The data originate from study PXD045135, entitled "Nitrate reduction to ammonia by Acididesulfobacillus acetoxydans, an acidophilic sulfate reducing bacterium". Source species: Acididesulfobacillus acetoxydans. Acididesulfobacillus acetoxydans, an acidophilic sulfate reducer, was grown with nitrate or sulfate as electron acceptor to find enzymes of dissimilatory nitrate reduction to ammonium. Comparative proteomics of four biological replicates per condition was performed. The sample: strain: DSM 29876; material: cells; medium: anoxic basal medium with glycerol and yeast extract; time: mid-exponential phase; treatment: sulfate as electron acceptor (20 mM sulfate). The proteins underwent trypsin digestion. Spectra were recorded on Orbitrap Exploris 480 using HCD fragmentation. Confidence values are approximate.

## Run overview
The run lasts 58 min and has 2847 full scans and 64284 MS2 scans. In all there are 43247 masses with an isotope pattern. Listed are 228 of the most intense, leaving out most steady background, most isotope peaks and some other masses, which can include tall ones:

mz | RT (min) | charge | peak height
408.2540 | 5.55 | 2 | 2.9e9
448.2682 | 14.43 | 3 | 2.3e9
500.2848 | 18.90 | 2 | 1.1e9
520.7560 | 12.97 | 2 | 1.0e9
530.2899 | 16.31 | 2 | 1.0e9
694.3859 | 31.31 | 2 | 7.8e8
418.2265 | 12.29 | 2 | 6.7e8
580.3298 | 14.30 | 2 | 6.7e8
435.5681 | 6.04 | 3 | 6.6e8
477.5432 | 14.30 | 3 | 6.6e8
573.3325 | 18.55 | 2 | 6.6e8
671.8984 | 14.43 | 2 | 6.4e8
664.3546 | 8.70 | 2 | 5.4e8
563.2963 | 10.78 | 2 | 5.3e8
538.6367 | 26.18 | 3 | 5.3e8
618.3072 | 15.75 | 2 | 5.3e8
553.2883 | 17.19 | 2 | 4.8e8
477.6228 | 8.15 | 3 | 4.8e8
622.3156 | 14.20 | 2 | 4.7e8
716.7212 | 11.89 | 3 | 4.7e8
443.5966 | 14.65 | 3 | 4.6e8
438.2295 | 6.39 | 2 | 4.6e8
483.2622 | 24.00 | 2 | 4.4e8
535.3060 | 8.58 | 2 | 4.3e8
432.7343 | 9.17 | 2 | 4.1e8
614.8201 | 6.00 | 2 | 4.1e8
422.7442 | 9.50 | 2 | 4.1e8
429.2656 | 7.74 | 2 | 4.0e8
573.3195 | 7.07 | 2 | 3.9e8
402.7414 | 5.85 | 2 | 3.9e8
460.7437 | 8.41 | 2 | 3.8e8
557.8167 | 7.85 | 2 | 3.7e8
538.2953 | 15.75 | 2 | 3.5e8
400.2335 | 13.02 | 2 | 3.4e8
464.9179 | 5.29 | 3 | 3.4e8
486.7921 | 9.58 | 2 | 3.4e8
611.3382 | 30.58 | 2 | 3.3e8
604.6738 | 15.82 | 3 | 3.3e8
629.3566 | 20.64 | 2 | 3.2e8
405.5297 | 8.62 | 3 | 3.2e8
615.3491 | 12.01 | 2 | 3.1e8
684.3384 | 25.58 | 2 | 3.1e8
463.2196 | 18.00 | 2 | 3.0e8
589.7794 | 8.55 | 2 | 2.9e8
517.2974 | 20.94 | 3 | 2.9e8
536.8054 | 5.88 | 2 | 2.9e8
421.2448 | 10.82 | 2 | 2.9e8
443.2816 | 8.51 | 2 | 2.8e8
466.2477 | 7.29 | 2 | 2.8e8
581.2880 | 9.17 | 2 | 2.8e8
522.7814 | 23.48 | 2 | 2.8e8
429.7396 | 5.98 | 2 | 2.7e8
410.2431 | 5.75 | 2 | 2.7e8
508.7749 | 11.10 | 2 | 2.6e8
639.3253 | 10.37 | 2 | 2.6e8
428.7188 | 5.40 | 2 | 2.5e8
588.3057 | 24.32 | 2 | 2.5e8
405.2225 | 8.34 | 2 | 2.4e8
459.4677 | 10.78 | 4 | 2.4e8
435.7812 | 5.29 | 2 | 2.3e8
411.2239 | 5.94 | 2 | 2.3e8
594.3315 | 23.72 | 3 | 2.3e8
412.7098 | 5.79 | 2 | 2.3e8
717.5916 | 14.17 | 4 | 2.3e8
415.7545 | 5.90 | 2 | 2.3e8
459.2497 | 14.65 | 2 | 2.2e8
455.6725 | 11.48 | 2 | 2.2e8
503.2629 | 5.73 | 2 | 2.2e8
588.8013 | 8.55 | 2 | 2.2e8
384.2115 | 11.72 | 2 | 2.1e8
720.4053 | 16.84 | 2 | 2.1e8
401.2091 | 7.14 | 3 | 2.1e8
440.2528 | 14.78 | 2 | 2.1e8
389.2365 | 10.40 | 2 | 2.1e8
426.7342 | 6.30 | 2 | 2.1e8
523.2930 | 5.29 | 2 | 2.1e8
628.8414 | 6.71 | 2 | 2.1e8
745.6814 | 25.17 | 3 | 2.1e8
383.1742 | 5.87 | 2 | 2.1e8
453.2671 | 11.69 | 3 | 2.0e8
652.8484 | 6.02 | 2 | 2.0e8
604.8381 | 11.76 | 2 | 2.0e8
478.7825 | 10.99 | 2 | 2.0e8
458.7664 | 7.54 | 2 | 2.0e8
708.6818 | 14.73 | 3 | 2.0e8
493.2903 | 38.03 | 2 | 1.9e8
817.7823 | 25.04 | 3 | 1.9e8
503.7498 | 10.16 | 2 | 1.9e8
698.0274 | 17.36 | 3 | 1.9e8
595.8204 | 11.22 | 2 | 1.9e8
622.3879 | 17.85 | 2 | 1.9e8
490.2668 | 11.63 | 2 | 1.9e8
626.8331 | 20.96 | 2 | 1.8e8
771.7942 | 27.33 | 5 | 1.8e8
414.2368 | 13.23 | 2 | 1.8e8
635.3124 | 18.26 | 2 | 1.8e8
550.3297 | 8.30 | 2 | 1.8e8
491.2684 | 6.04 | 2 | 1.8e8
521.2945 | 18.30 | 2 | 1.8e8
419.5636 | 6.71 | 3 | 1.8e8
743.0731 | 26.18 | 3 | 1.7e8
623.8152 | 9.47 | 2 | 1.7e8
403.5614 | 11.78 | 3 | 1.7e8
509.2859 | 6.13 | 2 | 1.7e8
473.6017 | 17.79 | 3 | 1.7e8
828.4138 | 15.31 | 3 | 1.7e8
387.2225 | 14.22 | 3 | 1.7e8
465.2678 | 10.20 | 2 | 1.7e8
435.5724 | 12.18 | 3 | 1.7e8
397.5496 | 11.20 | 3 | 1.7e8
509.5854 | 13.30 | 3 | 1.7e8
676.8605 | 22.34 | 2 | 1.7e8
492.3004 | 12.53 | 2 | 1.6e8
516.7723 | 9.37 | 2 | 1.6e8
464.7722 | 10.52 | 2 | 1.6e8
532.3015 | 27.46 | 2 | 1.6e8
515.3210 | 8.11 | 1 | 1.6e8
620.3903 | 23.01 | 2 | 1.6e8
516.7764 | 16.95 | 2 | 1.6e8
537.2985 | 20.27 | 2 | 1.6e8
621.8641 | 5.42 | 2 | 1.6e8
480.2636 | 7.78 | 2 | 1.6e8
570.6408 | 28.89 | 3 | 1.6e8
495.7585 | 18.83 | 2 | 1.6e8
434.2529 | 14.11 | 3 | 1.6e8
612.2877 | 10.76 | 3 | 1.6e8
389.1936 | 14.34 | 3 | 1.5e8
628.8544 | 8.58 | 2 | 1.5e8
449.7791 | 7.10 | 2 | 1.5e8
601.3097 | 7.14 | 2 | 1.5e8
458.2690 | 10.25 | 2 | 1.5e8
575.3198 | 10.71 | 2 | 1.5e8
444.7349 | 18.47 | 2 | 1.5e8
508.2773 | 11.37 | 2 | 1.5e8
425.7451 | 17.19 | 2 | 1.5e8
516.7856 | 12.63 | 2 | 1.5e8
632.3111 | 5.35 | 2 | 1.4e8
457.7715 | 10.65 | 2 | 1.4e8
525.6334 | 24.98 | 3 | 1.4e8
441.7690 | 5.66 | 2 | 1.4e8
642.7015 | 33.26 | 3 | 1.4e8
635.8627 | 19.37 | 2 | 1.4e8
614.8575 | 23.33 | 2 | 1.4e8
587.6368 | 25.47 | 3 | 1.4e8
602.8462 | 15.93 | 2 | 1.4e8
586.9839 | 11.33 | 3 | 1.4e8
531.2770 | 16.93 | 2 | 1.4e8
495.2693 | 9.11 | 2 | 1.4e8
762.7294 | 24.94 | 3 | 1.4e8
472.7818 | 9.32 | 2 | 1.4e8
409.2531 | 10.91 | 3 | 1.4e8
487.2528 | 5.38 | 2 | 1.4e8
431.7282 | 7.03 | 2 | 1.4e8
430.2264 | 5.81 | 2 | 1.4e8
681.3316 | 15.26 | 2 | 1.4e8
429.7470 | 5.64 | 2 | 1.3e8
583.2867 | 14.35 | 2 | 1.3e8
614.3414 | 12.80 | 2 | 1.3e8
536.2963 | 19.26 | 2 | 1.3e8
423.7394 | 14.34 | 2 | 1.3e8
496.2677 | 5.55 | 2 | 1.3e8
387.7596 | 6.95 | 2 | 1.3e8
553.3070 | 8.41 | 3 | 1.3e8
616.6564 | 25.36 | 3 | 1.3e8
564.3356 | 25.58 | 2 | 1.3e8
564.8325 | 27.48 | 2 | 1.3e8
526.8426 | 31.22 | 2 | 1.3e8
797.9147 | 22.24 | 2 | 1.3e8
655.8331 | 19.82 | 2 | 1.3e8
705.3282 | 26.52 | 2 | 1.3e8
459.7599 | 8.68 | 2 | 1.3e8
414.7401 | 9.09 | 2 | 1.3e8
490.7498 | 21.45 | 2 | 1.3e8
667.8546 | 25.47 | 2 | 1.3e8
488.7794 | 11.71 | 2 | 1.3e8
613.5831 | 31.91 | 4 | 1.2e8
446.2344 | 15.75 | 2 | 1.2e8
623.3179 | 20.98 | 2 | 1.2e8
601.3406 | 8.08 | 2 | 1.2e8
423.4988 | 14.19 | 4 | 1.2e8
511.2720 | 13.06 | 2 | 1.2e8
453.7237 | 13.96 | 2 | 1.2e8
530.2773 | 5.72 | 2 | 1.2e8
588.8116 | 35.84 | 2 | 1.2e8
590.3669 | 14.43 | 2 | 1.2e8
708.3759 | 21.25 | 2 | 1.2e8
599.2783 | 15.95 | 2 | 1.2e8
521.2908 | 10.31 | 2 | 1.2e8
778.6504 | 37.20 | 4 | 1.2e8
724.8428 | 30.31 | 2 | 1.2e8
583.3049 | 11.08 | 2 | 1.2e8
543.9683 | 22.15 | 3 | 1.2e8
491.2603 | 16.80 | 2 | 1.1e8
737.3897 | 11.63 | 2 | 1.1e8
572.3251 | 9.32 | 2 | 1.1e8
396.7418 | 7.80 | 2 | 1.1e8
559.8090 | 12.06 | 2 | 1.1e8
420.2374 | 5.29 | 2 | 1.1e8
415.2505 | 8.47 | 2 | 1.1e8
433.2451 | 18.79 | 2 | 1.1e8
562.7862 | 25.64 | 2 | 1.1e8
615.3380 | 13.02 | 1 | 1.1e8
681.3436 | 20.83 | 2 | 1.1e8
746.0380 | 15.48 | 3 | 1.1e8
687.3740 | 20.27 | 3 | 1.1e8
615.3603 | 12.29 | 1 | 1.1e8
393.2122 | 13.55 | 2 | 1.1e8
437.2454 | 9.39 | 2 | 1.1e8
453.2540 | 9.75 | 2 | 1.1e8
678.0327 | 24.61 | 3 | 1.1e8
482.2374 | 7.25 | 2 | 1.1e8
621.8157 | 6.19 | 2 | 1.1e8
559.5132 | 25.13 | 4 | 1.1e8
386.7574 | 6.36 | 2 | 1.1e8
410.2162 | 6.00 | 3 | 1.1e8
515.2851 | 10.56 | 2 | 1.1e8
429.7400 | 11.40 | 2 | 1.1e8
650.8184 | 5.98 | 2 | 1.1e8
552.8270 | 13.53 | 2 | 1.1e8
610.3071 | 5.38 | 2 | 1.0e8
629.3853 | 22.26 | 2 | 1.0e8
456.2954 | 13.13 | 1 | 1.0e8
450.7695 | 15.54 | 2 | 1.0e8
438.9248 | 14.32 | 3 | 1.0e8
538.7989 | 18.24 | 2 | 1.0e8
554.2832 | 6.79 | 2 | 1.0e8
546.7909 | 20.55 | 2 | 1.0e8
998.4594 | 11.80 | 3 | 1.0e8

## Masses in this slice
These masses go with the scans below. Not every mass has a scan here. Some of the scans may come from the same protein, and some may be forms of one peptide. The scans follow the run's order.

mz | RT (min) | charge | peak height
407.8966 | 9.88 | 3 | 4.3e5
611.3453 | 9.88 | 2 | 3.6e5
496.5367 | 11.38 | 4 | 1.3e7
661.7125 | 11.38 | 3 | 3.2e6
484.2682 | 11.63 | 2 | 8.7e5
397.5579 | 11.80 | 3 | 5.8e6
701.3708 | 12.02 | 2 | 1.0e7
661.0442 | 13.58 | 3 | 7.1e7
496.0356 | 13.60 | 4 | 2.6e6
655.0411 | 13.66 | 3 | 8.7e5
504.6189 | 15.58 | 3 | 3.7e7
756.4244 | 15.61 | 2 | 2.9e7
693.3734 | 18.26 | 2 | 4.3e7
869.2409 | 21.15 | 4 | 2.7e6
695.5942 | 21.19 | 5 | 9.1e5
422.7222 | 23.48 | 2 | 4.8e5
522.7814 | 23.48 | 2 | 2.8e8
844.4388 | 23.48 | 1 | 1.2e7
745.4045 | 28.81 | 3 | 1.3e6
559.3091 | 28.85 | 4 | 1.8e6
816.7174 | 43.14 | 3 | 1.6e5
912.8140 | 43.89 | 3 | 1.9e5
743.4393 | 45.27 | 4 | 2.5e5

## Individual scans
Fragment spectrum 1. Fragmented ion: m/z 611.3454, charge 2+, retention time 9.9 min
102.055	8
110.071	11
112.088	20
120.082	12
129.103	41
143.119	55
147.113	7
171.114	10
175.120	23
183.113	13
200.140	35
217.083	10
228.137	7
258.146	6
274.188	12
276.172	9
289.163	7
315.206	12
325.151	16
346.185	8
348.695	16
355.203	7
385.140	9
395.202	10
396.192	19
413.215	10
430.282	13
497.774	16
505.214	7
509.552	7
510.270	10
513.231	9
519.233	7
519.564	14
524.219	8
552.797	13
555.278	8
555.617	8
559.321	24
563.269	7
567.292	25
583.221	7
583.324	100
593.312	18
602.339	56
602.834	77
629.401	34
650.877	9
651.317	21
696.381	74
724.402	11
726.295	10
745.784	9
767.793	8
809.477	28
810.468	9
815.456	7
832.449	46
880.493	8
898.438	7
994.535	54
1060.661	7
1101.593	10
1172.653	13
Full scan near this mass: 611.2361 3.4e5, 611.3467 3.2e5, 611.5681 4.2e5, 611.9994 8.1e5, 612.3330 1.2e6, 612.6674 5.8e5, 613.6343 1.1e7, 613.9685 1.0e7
Match: QVNAIHEGVVR [firm]
Fragment matches: y1 (175.120), y2 (274.188), y4 (430.282), y5 (559.321), y6 (696.381), y6^2 (348.695), y7 (809.477), y8 (880.493), y9 (994.535), y9^2 (497.774), b2 (228.137), b4 (413.215), b3-NH3 (325.151), b4-H2O (395.202), b4-NH3 (396.192), a2 (200.140), p-H2O^2 (602.339), p-NH3^2 (602.834), Imm-E (102.055), Imm-H (110.071), Imm-R-NH3 (112.088)

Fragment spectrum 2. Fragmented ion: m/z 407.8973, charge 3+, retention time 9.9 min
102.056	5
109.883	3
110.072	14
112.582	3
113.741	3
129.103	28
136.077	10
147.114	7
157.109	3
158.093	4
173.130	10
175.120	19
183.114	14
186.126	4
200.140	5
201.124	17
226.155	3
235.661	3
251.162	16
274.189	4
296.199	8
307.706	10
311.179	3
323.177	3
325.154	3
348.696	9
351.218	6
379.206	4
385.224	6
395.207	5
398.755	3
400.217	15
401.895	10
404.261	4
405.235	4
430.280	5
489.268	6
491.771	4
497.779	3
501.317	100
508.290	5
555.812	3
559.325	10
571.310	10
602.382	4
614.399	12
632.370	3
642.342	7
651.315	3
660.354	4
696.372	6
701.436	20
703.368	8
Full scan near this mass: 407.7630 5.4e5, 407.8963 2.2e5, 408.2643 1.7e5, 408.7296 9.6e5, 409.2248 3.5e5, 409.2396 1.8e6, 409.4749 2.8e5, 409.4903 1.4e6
Same neutral mass as scan 1, in a different charge state and at about the same time. Recurring here: that scan's y1, y2, y4, y5, y6, y6^2 and y9^2.
Match: QVNAIHEGVVR [firm]
Fragment matches: y1 (175.120), y2 (274.189), y4 (430.280), y5 (559.325), y6 (696.372), y6^2 (348.696), y7^2 (405.235), y9^2 (497.779), y1-H2O (157.109), y1-NH3 (158.093), y9-NH3^2 (489.268), b3-NH3 (325.154), b4-H2O (395.207), b5-H2O (508.290), b6-H2O^2 (323.177), a2 (200.140), p-H2O^3 (401.895), Imm-E (102.056), Imm-H (110.072)

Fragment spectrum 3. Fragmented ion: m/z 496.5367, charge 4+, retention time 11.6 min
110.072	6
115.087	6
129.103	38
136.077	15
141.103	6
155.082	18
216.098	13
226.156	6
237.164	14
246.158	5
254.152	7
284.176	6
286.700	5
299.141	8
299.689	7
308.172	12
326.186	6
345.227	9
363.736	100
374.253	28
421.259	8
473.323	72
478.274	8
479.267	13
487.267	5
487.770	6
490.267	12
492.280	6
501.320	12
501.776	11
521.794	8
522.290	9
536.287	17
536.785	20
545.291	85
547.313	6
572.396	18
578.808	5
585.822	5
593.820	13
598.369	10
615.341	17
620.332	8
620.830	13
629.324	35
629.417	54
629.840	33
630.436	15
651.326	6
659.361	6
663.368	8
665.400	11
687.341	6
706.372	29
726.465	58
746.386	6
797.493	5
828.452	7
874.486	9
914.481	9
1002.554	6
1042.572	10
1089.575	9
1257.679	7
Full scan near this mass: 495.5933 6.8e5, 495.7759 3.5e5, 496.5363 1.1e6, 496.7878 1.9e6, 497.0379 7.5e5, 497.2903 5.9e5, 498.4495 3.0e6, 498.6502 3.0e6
Match: TNKYRPIESPAPGVVARK [firm]
Fragment matches: y3 (374.253), y4 (473.323), y4^2 (237.164), y5 (572.396), y5^2 (286.700), y6 (629.417), y7 (726.465), y7^2 (363.736), y8 (797.493), y15^3 (547.313), b2 (216.098), b5 (663.368), b8 (1002.554), b8^2 (501.776), b9 (1089.575), b9^2 (545.291), b10^2 (593.820), b11 (1257.679), b11^2 (629.324), b13^2 (706.372), y1-H2O (129.103), b3-H2O (326.186), b9-H2O^2 (536.287), b9-NH3^2 (536.785), b11-H2O^2 (620.332), b11-NH3^2 (620.830), p-NH3^4 (492.280), int PG (155.082), int PGV (254.152), Imm-Y (136.077)

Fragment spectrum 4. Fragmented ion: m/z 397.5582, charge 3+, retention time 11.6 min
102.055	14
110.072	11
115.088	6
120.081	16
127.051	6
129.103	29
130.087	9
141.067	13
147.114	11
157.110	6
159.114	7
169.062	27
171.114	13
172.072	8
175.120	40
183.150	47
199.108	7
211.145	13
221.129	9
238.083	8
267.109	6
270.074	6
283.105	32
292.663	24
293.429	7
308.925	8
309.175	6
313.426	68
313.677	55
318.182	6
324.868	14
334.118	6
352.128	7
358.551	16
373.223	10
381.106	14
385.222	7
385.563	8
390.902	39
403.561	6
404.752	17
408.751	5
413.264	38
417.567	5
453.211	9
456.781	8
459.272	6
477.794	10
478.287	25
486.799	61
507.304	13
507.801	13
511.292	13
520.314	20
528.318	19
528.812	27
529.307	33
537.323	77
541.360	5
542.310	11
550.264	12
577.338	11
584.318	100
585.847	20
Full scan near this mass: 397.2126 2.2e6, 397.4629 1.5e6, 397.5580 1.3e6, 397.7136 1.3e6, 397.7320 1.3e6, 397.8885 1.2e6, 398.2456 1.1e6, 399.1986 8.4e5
Match: SVHEPLQT[-18.0106]GLK [speculative]
Fragment matches: y1 (147.114), y3^2 (159.114), y5 (528.318), b4 (453.211), b5 (550.264), y1-H2O (129.103), y1-NH3 (130.087), y5-NH3 (511.292), Imm-E (102.055), Imm-H (110.072)

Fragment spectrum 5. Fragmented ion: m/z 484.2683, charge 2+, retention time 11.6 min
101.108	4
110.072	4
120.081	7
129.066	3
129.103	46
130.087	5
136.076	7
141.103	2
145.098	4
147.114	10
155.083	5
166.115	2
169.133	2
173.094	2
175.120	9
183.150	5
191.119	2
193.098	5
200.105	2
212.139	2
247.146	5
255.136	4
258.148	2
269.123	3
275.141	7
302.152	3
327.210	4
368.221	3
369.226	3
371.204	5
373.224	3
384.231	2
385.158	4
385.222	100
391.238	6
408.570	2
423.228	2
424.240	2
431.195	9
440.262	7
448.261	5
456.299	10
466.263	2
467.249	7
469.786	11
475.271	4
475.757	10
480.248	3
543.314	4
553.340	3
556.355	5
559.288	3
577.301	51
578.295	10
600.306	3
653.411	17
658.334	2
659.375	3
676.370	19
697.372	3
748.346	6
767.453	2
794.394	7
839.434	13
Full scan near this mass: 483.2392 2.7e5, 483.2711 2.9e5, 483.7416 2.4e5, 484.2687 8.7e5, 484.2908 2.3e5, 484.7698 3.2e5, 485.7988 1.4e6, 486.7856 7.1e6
Match: KYVPGFEK [firm]
Fragment matches: y1 (147.114), y3 (423.228), y4 (480.248), y5 (577.301), y6 (676.370), y7 (839.434), b3 (391.238), y1-H2O (129.103), y1-NH3 (130.087), y2-H2O (258.148), y5-H2O (559.288), b2-NH3 (275.141), b3-H2O (373.224), a1 (101.108), p-NH3^2 (475.757), int PGF (302.152), int PGFE (431.195), Imm-F (120.081), Imm-Y (136.076)

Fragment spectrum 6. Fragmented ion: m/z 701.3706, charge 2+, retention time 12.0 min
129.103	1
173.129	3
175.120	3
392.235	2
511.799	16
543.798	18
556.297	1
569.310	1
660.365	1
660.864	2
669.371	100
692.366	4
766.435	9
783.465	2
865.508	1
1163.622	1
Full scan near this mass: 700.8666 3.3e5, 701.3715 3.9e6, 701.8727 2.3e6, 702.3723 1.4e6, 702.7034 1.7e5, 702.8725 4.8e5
Match: SIDGM[+15.9949]VPIGRGQR [good]
Fragment matches: y1 (175.120), y7 (783.465), y7^2 (392.235), y10^2 (543.798), y5-NH3 (556.297), y6-NH3 (669.371), y7-NH3 (766.435), y8-NH3 (865.508), y10-CH4SO^2 (511.799), b12-CH4SO (1163.622), a2 (173.129), p-H2O^2 (692.366)

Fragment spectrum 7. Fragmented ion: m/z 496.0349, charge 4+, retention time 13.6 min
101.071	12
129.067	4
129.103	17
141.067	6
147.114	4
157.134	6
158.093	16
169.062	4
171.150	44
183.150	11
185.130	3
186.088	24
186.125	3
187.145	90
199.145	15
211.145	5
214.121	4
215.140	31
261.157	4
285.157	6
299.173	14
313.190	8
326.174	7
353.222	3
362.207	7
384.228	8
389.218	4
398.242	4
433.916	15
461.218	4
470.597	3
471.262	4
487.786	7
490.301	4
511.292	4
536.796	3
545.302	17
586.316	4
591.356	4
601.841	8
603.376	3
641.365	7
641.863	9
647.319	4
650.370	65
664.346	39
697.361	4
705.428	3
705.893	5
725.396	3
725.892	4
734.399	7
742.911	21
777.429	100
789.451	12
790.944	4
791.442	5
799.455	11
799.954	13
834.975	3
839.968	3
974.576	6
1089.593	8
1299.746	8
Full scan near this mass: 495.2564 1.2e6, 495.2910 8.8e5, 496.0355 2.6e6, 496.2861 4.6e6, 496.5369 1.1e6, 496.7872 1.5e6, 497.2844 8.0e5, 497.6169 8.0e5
Match: VVNALGQPIDGKGEIKTNK [firm]
Fragment matches: y1 (147.114), y2 (261.157), y3 (362.207), y4 (490.301), y5 (603.376), y7 (789.451), y9 (974.576), y9^2 (487.786), y10 (1089.593), y10^2 (545.302), y11^2 (601.841), y12 (1299.746), y12^2 (650.370), y12^3 (433.916), y14^2 (742.911), y15^2 (799.455), y16^2 (834.975), b2 (199.145), b3 (313.190), b4 (384.228), y1-H2O (129.103), y10-NH3^2 (536.796), y12-H2O^2 (641.365), y12-NH3^2 (641.863), y13-NH3^2 (705.893), y14-NH3^2 (734.399), y15-NH3^2 (790.944), a2 (171.150), int VNA (285.157), int NAL (299.173), int PID (326.174), int VNAL (398.242), int PIDGK (511.292), Imm-Q (101.071), y15-NH3^2+i (791.442), y15^2+i (799.954)

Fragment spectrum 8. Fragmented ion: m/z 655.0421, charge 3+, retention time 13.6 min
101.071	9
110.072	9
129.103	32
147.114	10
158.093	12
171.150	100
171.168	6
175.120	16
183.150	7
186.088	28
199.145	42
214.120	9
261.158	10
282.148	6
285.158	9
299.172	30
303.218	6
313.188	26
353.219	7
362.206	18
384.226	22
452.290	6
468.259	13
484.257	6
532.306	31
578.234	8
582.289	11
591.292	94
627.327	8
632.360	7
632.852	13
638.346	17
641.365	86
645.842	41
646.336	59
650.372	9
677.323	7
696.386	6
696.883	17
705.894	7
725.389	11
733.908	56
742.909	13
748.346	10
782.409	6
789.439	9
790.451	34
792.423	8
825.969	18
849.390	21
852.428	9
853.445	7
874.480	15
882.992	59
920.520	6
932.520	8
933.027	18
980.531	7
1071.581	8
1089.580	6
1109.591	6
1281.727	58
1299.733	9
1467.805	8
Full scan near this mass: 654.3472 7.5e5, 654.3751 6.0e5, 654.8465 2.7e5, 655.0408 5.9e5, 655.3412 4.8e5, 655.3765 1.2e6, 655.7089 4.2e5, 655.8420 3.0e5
Match: not identified

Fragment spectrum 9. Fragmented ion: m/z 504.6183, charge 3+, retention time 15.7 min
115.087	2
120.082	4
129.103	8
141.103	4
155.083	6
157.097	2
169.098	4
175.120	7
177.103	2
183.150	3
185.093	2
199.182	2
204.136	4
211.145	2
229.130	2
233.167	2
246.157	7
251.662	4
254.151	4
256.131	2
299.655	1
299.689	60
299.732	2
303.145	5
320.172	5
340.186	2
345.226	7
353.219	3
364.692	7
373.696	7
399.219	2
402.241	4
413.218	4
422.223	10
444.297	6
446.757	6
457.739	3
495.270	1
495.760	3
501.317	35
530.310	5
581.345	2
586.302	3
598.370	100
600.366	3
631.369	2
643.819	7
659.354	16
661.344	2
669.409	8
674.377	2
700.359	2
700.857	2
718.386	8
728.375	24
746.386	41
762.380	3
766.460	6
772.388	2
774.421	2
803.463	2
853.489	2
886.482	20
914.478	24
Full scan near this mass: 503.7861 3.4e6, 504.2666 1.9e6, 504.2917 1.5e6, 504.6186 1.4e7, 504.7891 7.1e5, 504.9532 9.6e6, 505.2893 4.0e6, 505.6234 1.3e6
Match: YRPIESPAPGVVAR [firm]
Fragment matches: y1 (175.120), y2 (246.157), y3 (345.226), y4 (444.297), y5 (501.317), y6 (598.370), y6^2 (299.689), y7 (669.409), y8 (766.460), y9 (853.489), b2 (320.172), b4 (530.310), b5 (659.354), b6 (746.386), b6^2 (373.696), b7^2 (422.223), b8 (914.478), b8^2 (457.739), y2-NH3 (229.130), y6-NH3 (581.345), b2-NH3 (303.145), b3-H2O (399.219), b6-H2O (728.375), b6-H2O^2 (364.692), b7-H2O^2 (413.218), a6 (718.386), a8 (886.482), int GV-CO (129.103), int PA-CO (141.103), int PG (155.083), int GV (157.097), int PA (169.098), int PI-CO (183.150), int SP (185.093), int PI (211.145), int PGV (254.151), int SPA (256.131), int PIE (340.186), int PGVV (353.219)

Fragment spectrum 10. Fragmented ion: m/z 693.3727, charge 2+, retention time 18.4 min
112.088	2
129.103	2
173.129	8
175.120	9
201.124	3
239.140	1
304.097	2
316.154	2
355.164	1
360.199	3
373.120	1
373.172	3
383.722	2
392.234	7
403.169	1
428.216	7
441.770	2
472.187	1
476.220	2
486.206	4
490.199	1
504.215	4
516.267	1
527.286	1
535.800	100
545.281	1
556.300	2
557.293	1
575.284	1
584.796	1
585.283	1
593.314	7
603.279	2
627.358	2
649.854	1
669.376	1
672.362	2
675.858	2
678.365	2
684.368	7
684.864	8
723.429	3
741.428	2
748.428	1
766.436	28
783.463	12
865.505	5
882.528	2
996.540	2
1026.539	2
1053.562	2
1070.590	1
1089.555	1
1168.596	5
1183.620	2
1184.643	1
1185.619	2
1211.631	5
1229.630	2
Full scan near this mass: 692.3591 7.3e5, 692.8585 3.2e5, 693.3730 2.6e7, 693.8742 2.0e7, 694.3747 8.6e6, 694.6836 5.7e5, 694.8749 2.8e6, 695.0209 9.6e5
Against scan 6, this peptide measures about 16.00 Da lighter. The peaks in common include scan 6's y1, y7 and y7^2. Moved by the same mass, divided by the ion's charge: that scan's y10^2 to 535.800.
Match: SIDGMVPIGRGQR [firm]
Fragment matches: y1 (175.120), y3 (360.199), y7 (783.463), y7^2 (392.234), y8 (882.528), y8^2 (441.770), y10 (1070.590), y10^2 (535.800), y11 (1185.619), y11^2 (593.314), y12^2 (649.854), b2 (201.124), b3 (316.154), b4 (373.172), b5 (504.215), b6 (603.279), b10 (1026.539), b12 (1211.631), y5-NH3 (556.300), y6-NH3 (669.376), y7-NH3 (766.436), y7-NH3^2 (383.722), y8-NH3 (865.505), y9-NH3 (996.540), y10-NH3 (1053.562), y10-NH3^2 (527.286), y11-NH3 (1168.596), y11-NH3^2 (584.796), b4-H2O (355.164), b5-H2O (486.206), a2 (173.129), a5 (476.220), a6 (575.284), p-H2O^2 (684.368), p-NH3^2 (684.864), int DGM (304.097), int DGMV (403.169), Imm-R-NH3 (112.088)

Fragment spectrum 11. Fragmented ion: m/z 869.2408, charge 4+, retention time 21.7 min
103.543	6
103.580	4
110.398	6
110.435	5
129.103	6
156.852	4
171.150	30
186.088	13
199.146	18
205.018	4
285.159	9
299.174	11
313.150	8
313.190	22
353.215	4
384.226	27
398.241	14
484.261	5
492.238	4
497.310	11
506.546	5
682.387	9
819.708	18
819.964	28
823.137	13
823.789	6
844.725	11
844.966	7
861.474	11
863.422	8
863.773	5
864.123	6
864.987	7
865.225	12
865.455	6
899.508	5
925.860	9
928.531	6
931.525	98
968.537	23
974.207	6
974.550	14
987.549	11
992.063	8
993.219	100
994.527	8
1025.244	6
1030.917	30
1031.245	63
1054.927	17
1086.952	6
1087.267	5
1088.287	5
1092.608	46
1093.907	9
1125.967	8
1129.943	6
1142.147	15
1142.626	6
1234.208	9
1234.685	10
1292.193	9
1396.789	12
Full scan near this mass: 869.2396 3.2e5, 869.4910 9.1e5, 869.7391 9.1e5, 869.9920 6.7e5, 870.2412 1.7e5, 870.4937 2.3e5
Against scan 7, this peptide measures about 1492.82 Da heavier. Shared peaks include that scan's b2, b3 and b4. Shifted by that mass, divided by the ion's charge: that scan's y9^2 to 1234.208 (y23^2 here), y12^2 to 1396.789 (y26^2 here), y12^3 to 931.525 (y26^3 here).
Match: VVNALGQPIDGKGEIKTNKYRPIESPAPGVVAR [good]
Fragment matches: y18^2 (992.063), y23^2 (1234.208), y23^3 (823.137), y24^3 (861.474), y26^2 (1396.789), y26^3 (931.525), y27^3 (974.207), y28^3 (993.219), y29^3 (1030.917), y31^3 (1092.608), y31^4 (819.708), b2 (199.146), b3 (313.190), b4 (384.226), b5 (497.310), b7 (682.387), a2 (171.150), p-NH3^4 (864.987), int NA (186.088), int VNA (285.159), int NAL (299.174), int VNAL (398.241), y31^4+i (819.964), y27^3+i (974.550), y29^3+i (1031.245)

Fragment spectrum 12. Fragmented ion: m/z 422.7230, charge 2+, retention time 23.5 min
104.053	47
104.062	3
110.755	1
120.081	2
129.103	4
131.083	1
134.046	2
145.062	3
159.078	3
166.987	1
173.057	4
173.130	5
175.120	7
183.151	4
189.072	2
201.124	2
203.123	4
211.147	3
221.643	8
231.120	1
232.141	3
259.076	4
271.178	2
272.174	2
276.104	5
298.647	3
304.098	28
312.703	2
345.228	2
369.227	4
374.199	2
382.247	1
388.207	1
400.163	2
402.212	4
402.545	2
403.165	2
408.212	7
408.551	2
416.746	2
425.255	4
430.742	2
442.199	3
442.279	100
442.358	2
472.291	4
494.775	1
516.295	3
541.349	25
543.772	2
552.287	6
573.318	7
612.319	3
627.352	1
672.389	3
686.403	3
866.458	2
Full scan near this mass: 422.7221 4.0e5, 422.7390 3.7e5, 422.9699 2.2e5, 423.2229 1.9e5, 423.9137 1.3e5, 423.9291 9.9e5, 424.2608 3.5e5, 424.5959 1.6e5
Match: DGMVPIGR [firm]
Fragment matches: y1 (175.120), y2 (232.141), y3 (345.228), y4 (442.279), y4^2 (221.643), y5 (541.349), y5^2 (271.178), y6 (672.389), b2 (173.057), b3 (304.098), b4 (403.165), y4-NH3 (425.255), a2 (145.062), a3 (276.104), int PI-CO (183.151), int GM (189.072), int PI (211.147), Imm-M (104.053)

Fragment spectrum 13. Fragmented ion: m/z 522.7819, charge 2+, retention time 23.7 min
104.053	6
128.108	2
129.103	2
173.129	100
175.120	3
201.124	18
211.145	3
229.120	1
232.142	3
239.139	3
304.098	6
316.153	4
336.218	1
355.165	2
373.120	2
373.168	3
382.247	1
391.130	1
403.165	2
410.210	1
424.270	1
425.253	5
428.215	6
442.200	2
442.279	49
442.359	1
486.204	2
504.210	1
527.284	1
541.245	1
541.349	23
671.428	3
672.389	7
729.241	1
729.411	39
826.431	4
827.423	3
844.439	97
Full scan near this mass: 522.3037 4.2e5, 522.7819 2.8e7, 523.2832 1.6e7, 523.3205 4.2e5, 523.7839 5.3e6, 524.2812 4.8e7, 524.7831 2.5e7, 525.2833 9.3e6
Compared with scan 12, the neutral mass is about 200.12 Da heavier. The two peak together, so the shorter may have broken off the longer in the ion source. Recurring here: scan 12's y1, y2, y4, y5 and y6. Moved by the same mass: scan 12's b3 to 504.210 (b5 here).
Match: SIDGMVPIGR [firm]
Fragment matches: y1 (175.120), y2 (232.142), y4 (442.279), y5 (541.349), y6 (672.389), y7 (729.411), y8 (844.439), b2 (201.124), b3 (316.153), b5 (504.210), y4-H2O (424.270), y4-NH3 (425.253), y8-H2O (826.431), b4-H2O (355.165), b5-H2O (486.204), a2 (173.129), int PI (211.145), int ID (229.120), int DGM (304.098), int DGMV (403.165), Imm-M (104.053)

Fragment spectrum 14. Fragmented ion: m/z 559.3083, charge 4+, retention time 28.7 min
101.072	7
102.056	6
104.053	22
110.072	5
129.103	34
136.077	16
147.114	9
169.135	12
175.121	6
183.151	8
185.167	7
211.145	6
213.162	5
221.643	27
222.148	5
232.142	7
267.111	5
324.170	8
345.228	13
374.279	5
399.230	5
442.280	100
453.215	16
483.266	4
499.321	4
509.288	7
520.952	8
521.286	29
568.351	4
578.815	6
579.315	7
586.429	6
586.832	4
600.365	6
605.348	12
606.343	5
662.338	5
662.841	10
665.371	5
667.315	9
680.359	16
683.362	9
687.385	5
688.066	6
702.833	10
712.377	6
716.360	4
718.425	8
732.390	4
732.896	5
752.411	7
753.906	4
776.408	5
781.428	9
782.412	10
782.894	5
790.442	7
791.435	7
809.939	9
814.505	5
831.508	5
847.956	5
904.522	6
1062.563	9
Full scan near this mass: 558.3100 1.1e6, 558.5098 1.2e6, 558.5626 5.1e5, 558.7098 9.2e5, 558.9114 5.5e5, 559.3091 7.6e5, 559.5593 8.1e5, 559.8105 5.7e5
Relative to scan 13, this peptide measures about 1189.65 Da heavier. Shared peaks include scan 13's y1, y2 and y4.
Match: SVHEPLQTGLKSIDGMVPIGR [good]
Fragment matches: y1 (175.121), y2 (232.142), y3 (345.228), y4 (442.280), y4^2 (221.643), y11^2 (586.832), b3 (324.170), b4 (453.215), b10 (1062.563), y7-NH3 (712.377), b13-NH3^2 (687.385), Imm-Q (101.072), Imm-E (102.056), Imm-M (104.053), Imm-H (110.072)

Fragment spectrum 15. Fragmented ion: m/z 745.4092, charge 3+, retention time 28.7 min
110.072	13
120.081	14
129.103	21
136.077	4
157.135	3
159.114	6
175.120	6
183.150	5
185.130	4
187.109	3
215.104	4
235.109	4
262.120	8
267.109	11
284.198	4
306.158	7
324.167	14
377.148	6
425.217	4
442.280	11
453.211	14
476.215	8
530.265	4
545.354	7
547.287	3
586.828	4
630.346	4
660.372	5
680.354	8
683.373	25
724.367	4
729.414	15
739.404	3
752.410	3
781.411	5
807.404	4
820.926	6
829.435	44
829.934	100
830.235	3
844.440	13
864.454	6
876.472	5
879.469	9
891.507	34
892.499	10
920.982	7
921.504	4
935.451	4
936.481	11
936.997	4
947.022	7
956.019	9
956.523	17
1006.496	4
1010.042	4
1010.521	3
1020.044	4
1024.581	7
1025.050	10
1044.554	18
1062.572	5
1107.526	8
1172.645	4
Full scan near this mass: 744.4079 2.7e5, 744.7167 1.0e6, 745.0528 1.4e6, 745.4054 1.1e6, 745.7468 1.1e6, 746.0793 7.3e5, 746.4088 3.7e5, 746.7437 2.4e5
Same neutral mass as scan 14, in a different charge state and at about the same time. Recurring here: that scan's b3, b4, b10, y1, y4 and y11^2.
Match: SVHEPLQTGLKSIDGMVPIGR [good]
Fragment matches: y1 (175.120), y4 (442.280), y7 (729.414), y8 (844.440), y10 (1044.554), y11 (1172.645), y11^2 (586.828), y17^2 (891.507), y18^2 (956.019), y19^3 (683.373), b2 (187.109), b3 (324.167), b4 (453.211), b10 (1062.572), y18-H2O^2 (947.022), b3-H2O (306.158), b12-H2O^2 (630.346), b18-H2O^2 (936.481), b18-NH3^2 (936.997), a2 (159.114), a4 (425.217), p-H2O^3 (739.404), Imm-H (110.072), y18^2+i (956.523)

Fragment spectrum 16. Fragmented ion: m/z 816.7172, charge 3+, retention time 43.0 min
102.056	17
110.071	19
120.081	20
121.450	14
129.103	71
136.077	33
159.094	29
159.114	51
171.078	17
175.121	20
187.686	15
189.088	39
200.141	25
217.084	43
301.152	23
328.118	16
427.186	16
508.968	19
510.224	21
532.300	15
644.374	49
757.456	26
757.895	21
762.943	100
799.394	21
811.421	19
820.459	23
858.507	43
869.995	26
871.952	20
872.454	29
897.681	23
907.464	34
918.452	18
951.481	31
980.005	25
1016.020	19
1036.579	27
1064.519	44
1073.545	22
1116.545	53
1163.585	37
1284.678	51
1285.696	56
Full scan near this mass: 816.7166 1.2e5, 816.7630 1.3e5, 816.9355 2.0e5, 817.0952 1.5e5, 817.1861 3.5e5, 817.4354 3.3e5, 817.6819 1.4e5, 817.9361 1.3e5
Match: SESDSEALDAEMFKYVADSVVR [good]
Fragment matches: y1 (175.121), y9 (1036.579), y13^2 (757.895), y15^2 (871.952), y16^2 (907.464), y20^2 (1116.545), b2 (217.084), y19-NH3^2 (1064.519), a2 (189.088), Imm-E (102.056), Imm-F (120.081), Imm-Y (136.077), y15^2+i (872.454)

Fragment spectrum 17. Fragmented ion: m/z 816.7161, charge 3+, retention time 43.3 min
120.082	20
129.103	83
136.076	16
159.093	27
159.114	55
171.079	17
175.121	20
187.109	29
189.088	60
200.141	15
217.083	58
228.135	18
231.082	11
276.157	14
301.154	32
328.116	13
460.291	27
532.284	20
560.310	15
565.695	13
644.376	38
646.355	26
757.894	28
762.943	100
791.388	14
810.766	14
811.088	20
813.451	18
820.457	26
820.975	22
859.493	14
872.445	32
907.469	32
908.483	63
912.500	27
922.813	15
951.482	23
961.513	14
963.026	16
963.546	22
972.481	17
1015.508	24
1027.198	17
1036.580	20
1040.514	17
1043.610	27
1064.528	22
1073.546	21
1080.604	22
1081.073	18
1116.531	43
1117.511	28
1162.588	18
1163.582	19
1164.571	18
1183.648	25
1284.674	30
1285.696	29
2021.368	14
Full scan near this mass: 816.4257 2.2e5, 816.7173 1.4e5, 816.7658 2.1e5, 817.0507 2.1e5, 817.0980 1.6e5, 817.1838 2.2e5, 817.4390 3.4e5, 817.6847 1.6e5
The same precursor as scan 16 and at about the same time. Recurring here: scan 16's b2, y1, y9, y13^2, y16^2 and y20^2.
Match: SESDSEALDAEMFKYVADSVVR [good]
Fragment matches: y1 (175.121), y4 (460.291), y6 (646.355), y8 (908.483), y9 (1036.580), y10 (1183.648), y13^2 (757.894), y16^2 (907.469), y18^2 (1015.508), y20^2 (1116.531), b2 (217.083), a2 (189.088), Imm-F (120.082), Imm-Y (136.076)

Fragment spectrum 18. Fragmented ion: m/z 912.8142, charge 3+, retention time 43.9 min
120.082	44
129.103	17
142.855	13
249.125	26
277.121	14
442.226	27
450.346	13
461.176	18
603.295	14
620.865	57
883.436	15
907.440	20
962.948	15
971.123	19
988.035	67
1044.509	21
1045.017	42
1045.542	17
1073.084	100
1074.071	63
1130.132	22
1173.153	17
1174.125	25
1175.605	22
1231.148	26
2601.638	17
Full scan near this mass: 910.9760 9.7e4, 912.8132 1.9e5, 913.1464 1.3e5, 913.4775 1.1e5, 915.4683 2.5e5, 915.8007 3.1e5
Match: FEDSIGIFPEFVDGNGVLRLPTTGR [tentative]
Fragment matches: y12^2 (620.865), y18^2 (988.035), y20^2 (1073.084), y22^2 (1173.153), b2 (277.121), b4-H2O (461.176), a2 (249.125), Imm-F (120.082)

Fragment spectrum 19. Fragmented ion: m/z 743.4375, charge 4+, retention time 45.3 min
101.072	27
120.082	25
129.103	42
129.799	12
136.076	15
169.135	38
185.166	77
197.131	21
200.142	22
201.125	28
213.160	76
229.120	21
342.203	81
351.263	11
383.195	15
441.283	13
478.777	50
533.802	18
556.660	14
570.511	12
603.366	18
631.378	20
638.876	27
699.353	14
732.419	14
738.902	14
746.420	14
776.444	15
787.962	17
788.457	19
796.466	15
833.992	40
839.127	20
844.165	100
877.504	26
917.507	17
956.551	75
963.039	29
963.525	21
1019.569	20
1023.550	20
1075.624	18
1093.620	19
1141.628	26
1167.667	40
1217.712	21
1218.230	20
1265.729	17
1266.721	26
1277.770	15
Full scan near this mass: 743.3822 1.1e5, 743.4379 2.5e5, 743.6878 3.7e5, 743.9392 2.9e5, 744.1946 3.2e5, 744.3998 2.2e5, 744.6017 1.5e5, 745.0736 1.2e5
Match: IVEVPVGEALIGRVVNALGQPIDGKGEIK [good]
Fragment matches: y6 (631.378), y7 (746.420), y9 (956.551), y9^2 (478.777), y11 (1141.628), y23^2 (1167.667), y25^2 (1265.729), y25^3 (844.165), b2 (213.160), b3 (342.203), y1-H2O (129.103), y10-H2O^2 (533.802), y18-NH3^2 (917.507), a2 (185.166), int VP-CO (169.135), int VP (197.131), int VE-CO (201.125), int VE (229.120), int PVGE (383.195), Imm-Q (101.072)

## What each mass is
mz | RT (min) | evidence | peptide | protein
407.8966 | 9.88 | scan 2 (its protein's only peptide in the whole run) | QVNAIHEGVVR | Methyltransferase (A0A8S0W2U9) (rests on one peptide)
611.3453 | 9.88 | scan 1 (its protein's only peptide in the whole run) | QVNAIHEGVVR | Methyltransferase (A0A8S0W2U9) (rests on one peptide)
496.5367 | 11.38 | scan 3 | TNKYRPIESPAPGVVARK | atpA
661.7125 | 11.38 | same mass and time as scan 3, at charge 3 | TNKYRPIESPAPGVVARK | atpA
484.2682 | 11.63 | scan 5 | KYVPGFEK | FAD dependent oxidoreductase (A0A8S0WX01)
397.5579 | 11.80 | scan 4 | SVHEPLQT[-18.0106]GLK (only a guess) | atpA, if the peptide is right
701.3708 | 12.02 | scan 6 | SIDGM[+15.9949]VPIGRGQR | atpA
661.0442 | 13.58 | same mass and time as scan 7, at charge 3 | VVNALGQPIDGKGEIKTNK | atpA
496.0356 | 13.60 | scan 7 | VVNALGQPIDGKGEIKTNK | atpA
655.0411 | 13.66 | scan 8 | unlabelled | -
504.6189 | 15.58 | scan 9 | YRPIESPAPGVVAR | atpA
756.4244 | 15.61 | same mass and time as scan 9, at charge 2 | YRPIESPAPGVVAR | atpA
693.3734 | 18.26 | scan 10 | SIDGMVPIGRGQR | atpA
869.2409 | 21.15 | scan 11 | VVNALGQPIDGKGEIKTNKYRPIESPAPGVVAR | atpA
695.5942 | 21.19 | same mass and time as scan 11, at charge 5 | VVNALGQPIDGKGEIKTNKYRPIESPAPGVVAR | atpA
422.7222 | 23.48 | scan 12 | DGMVPIGR | atpA
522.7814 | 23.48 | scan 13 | SIDGMVPIGR | atpA
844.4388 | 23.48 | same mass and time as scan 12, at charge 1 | DGMVPIGR | atpA
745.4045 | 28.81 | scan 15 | SVHEPLQTGLKSIDGMVPIGR | atpA
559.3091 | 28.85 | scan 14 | SVHEPLQTGLKSIDGMVPIGR | atpA
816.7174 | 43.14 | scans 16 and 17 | SESDSEALDAEMFKYVADSVVR | FAD dependent oxidoreductase (A0A8S0WX01)
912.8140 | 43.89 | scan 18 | FEDSIGIFPEFVDGNGVLRLPTTGR (uncertain) | FAD dependent oxidoreductase (A0A8S0WX01), if the peptide is right
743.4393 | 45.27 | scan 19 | IVEVPVGEALIGRVVNALGQPIDGKGEIK | atpA

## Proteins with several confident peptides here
- Scans 3, 6, 7, 9, 10, 11, 12, 13, 14, 15 and 19: 9 peptides of ATP synthase subunit alpha (atpA, A0A8S0W1Q7). These scans cover residues 99-169 of its 507 residues. Scan 4 may belong here too.
- Scans 5, 16 and 17: 2 peptides of FAD dependent oxidoreductase (DEACI_1284, A0A8S0WX01). These scans cover residues 95-116 and 305-312 of its 452 residues. Scan 18 may belong here too.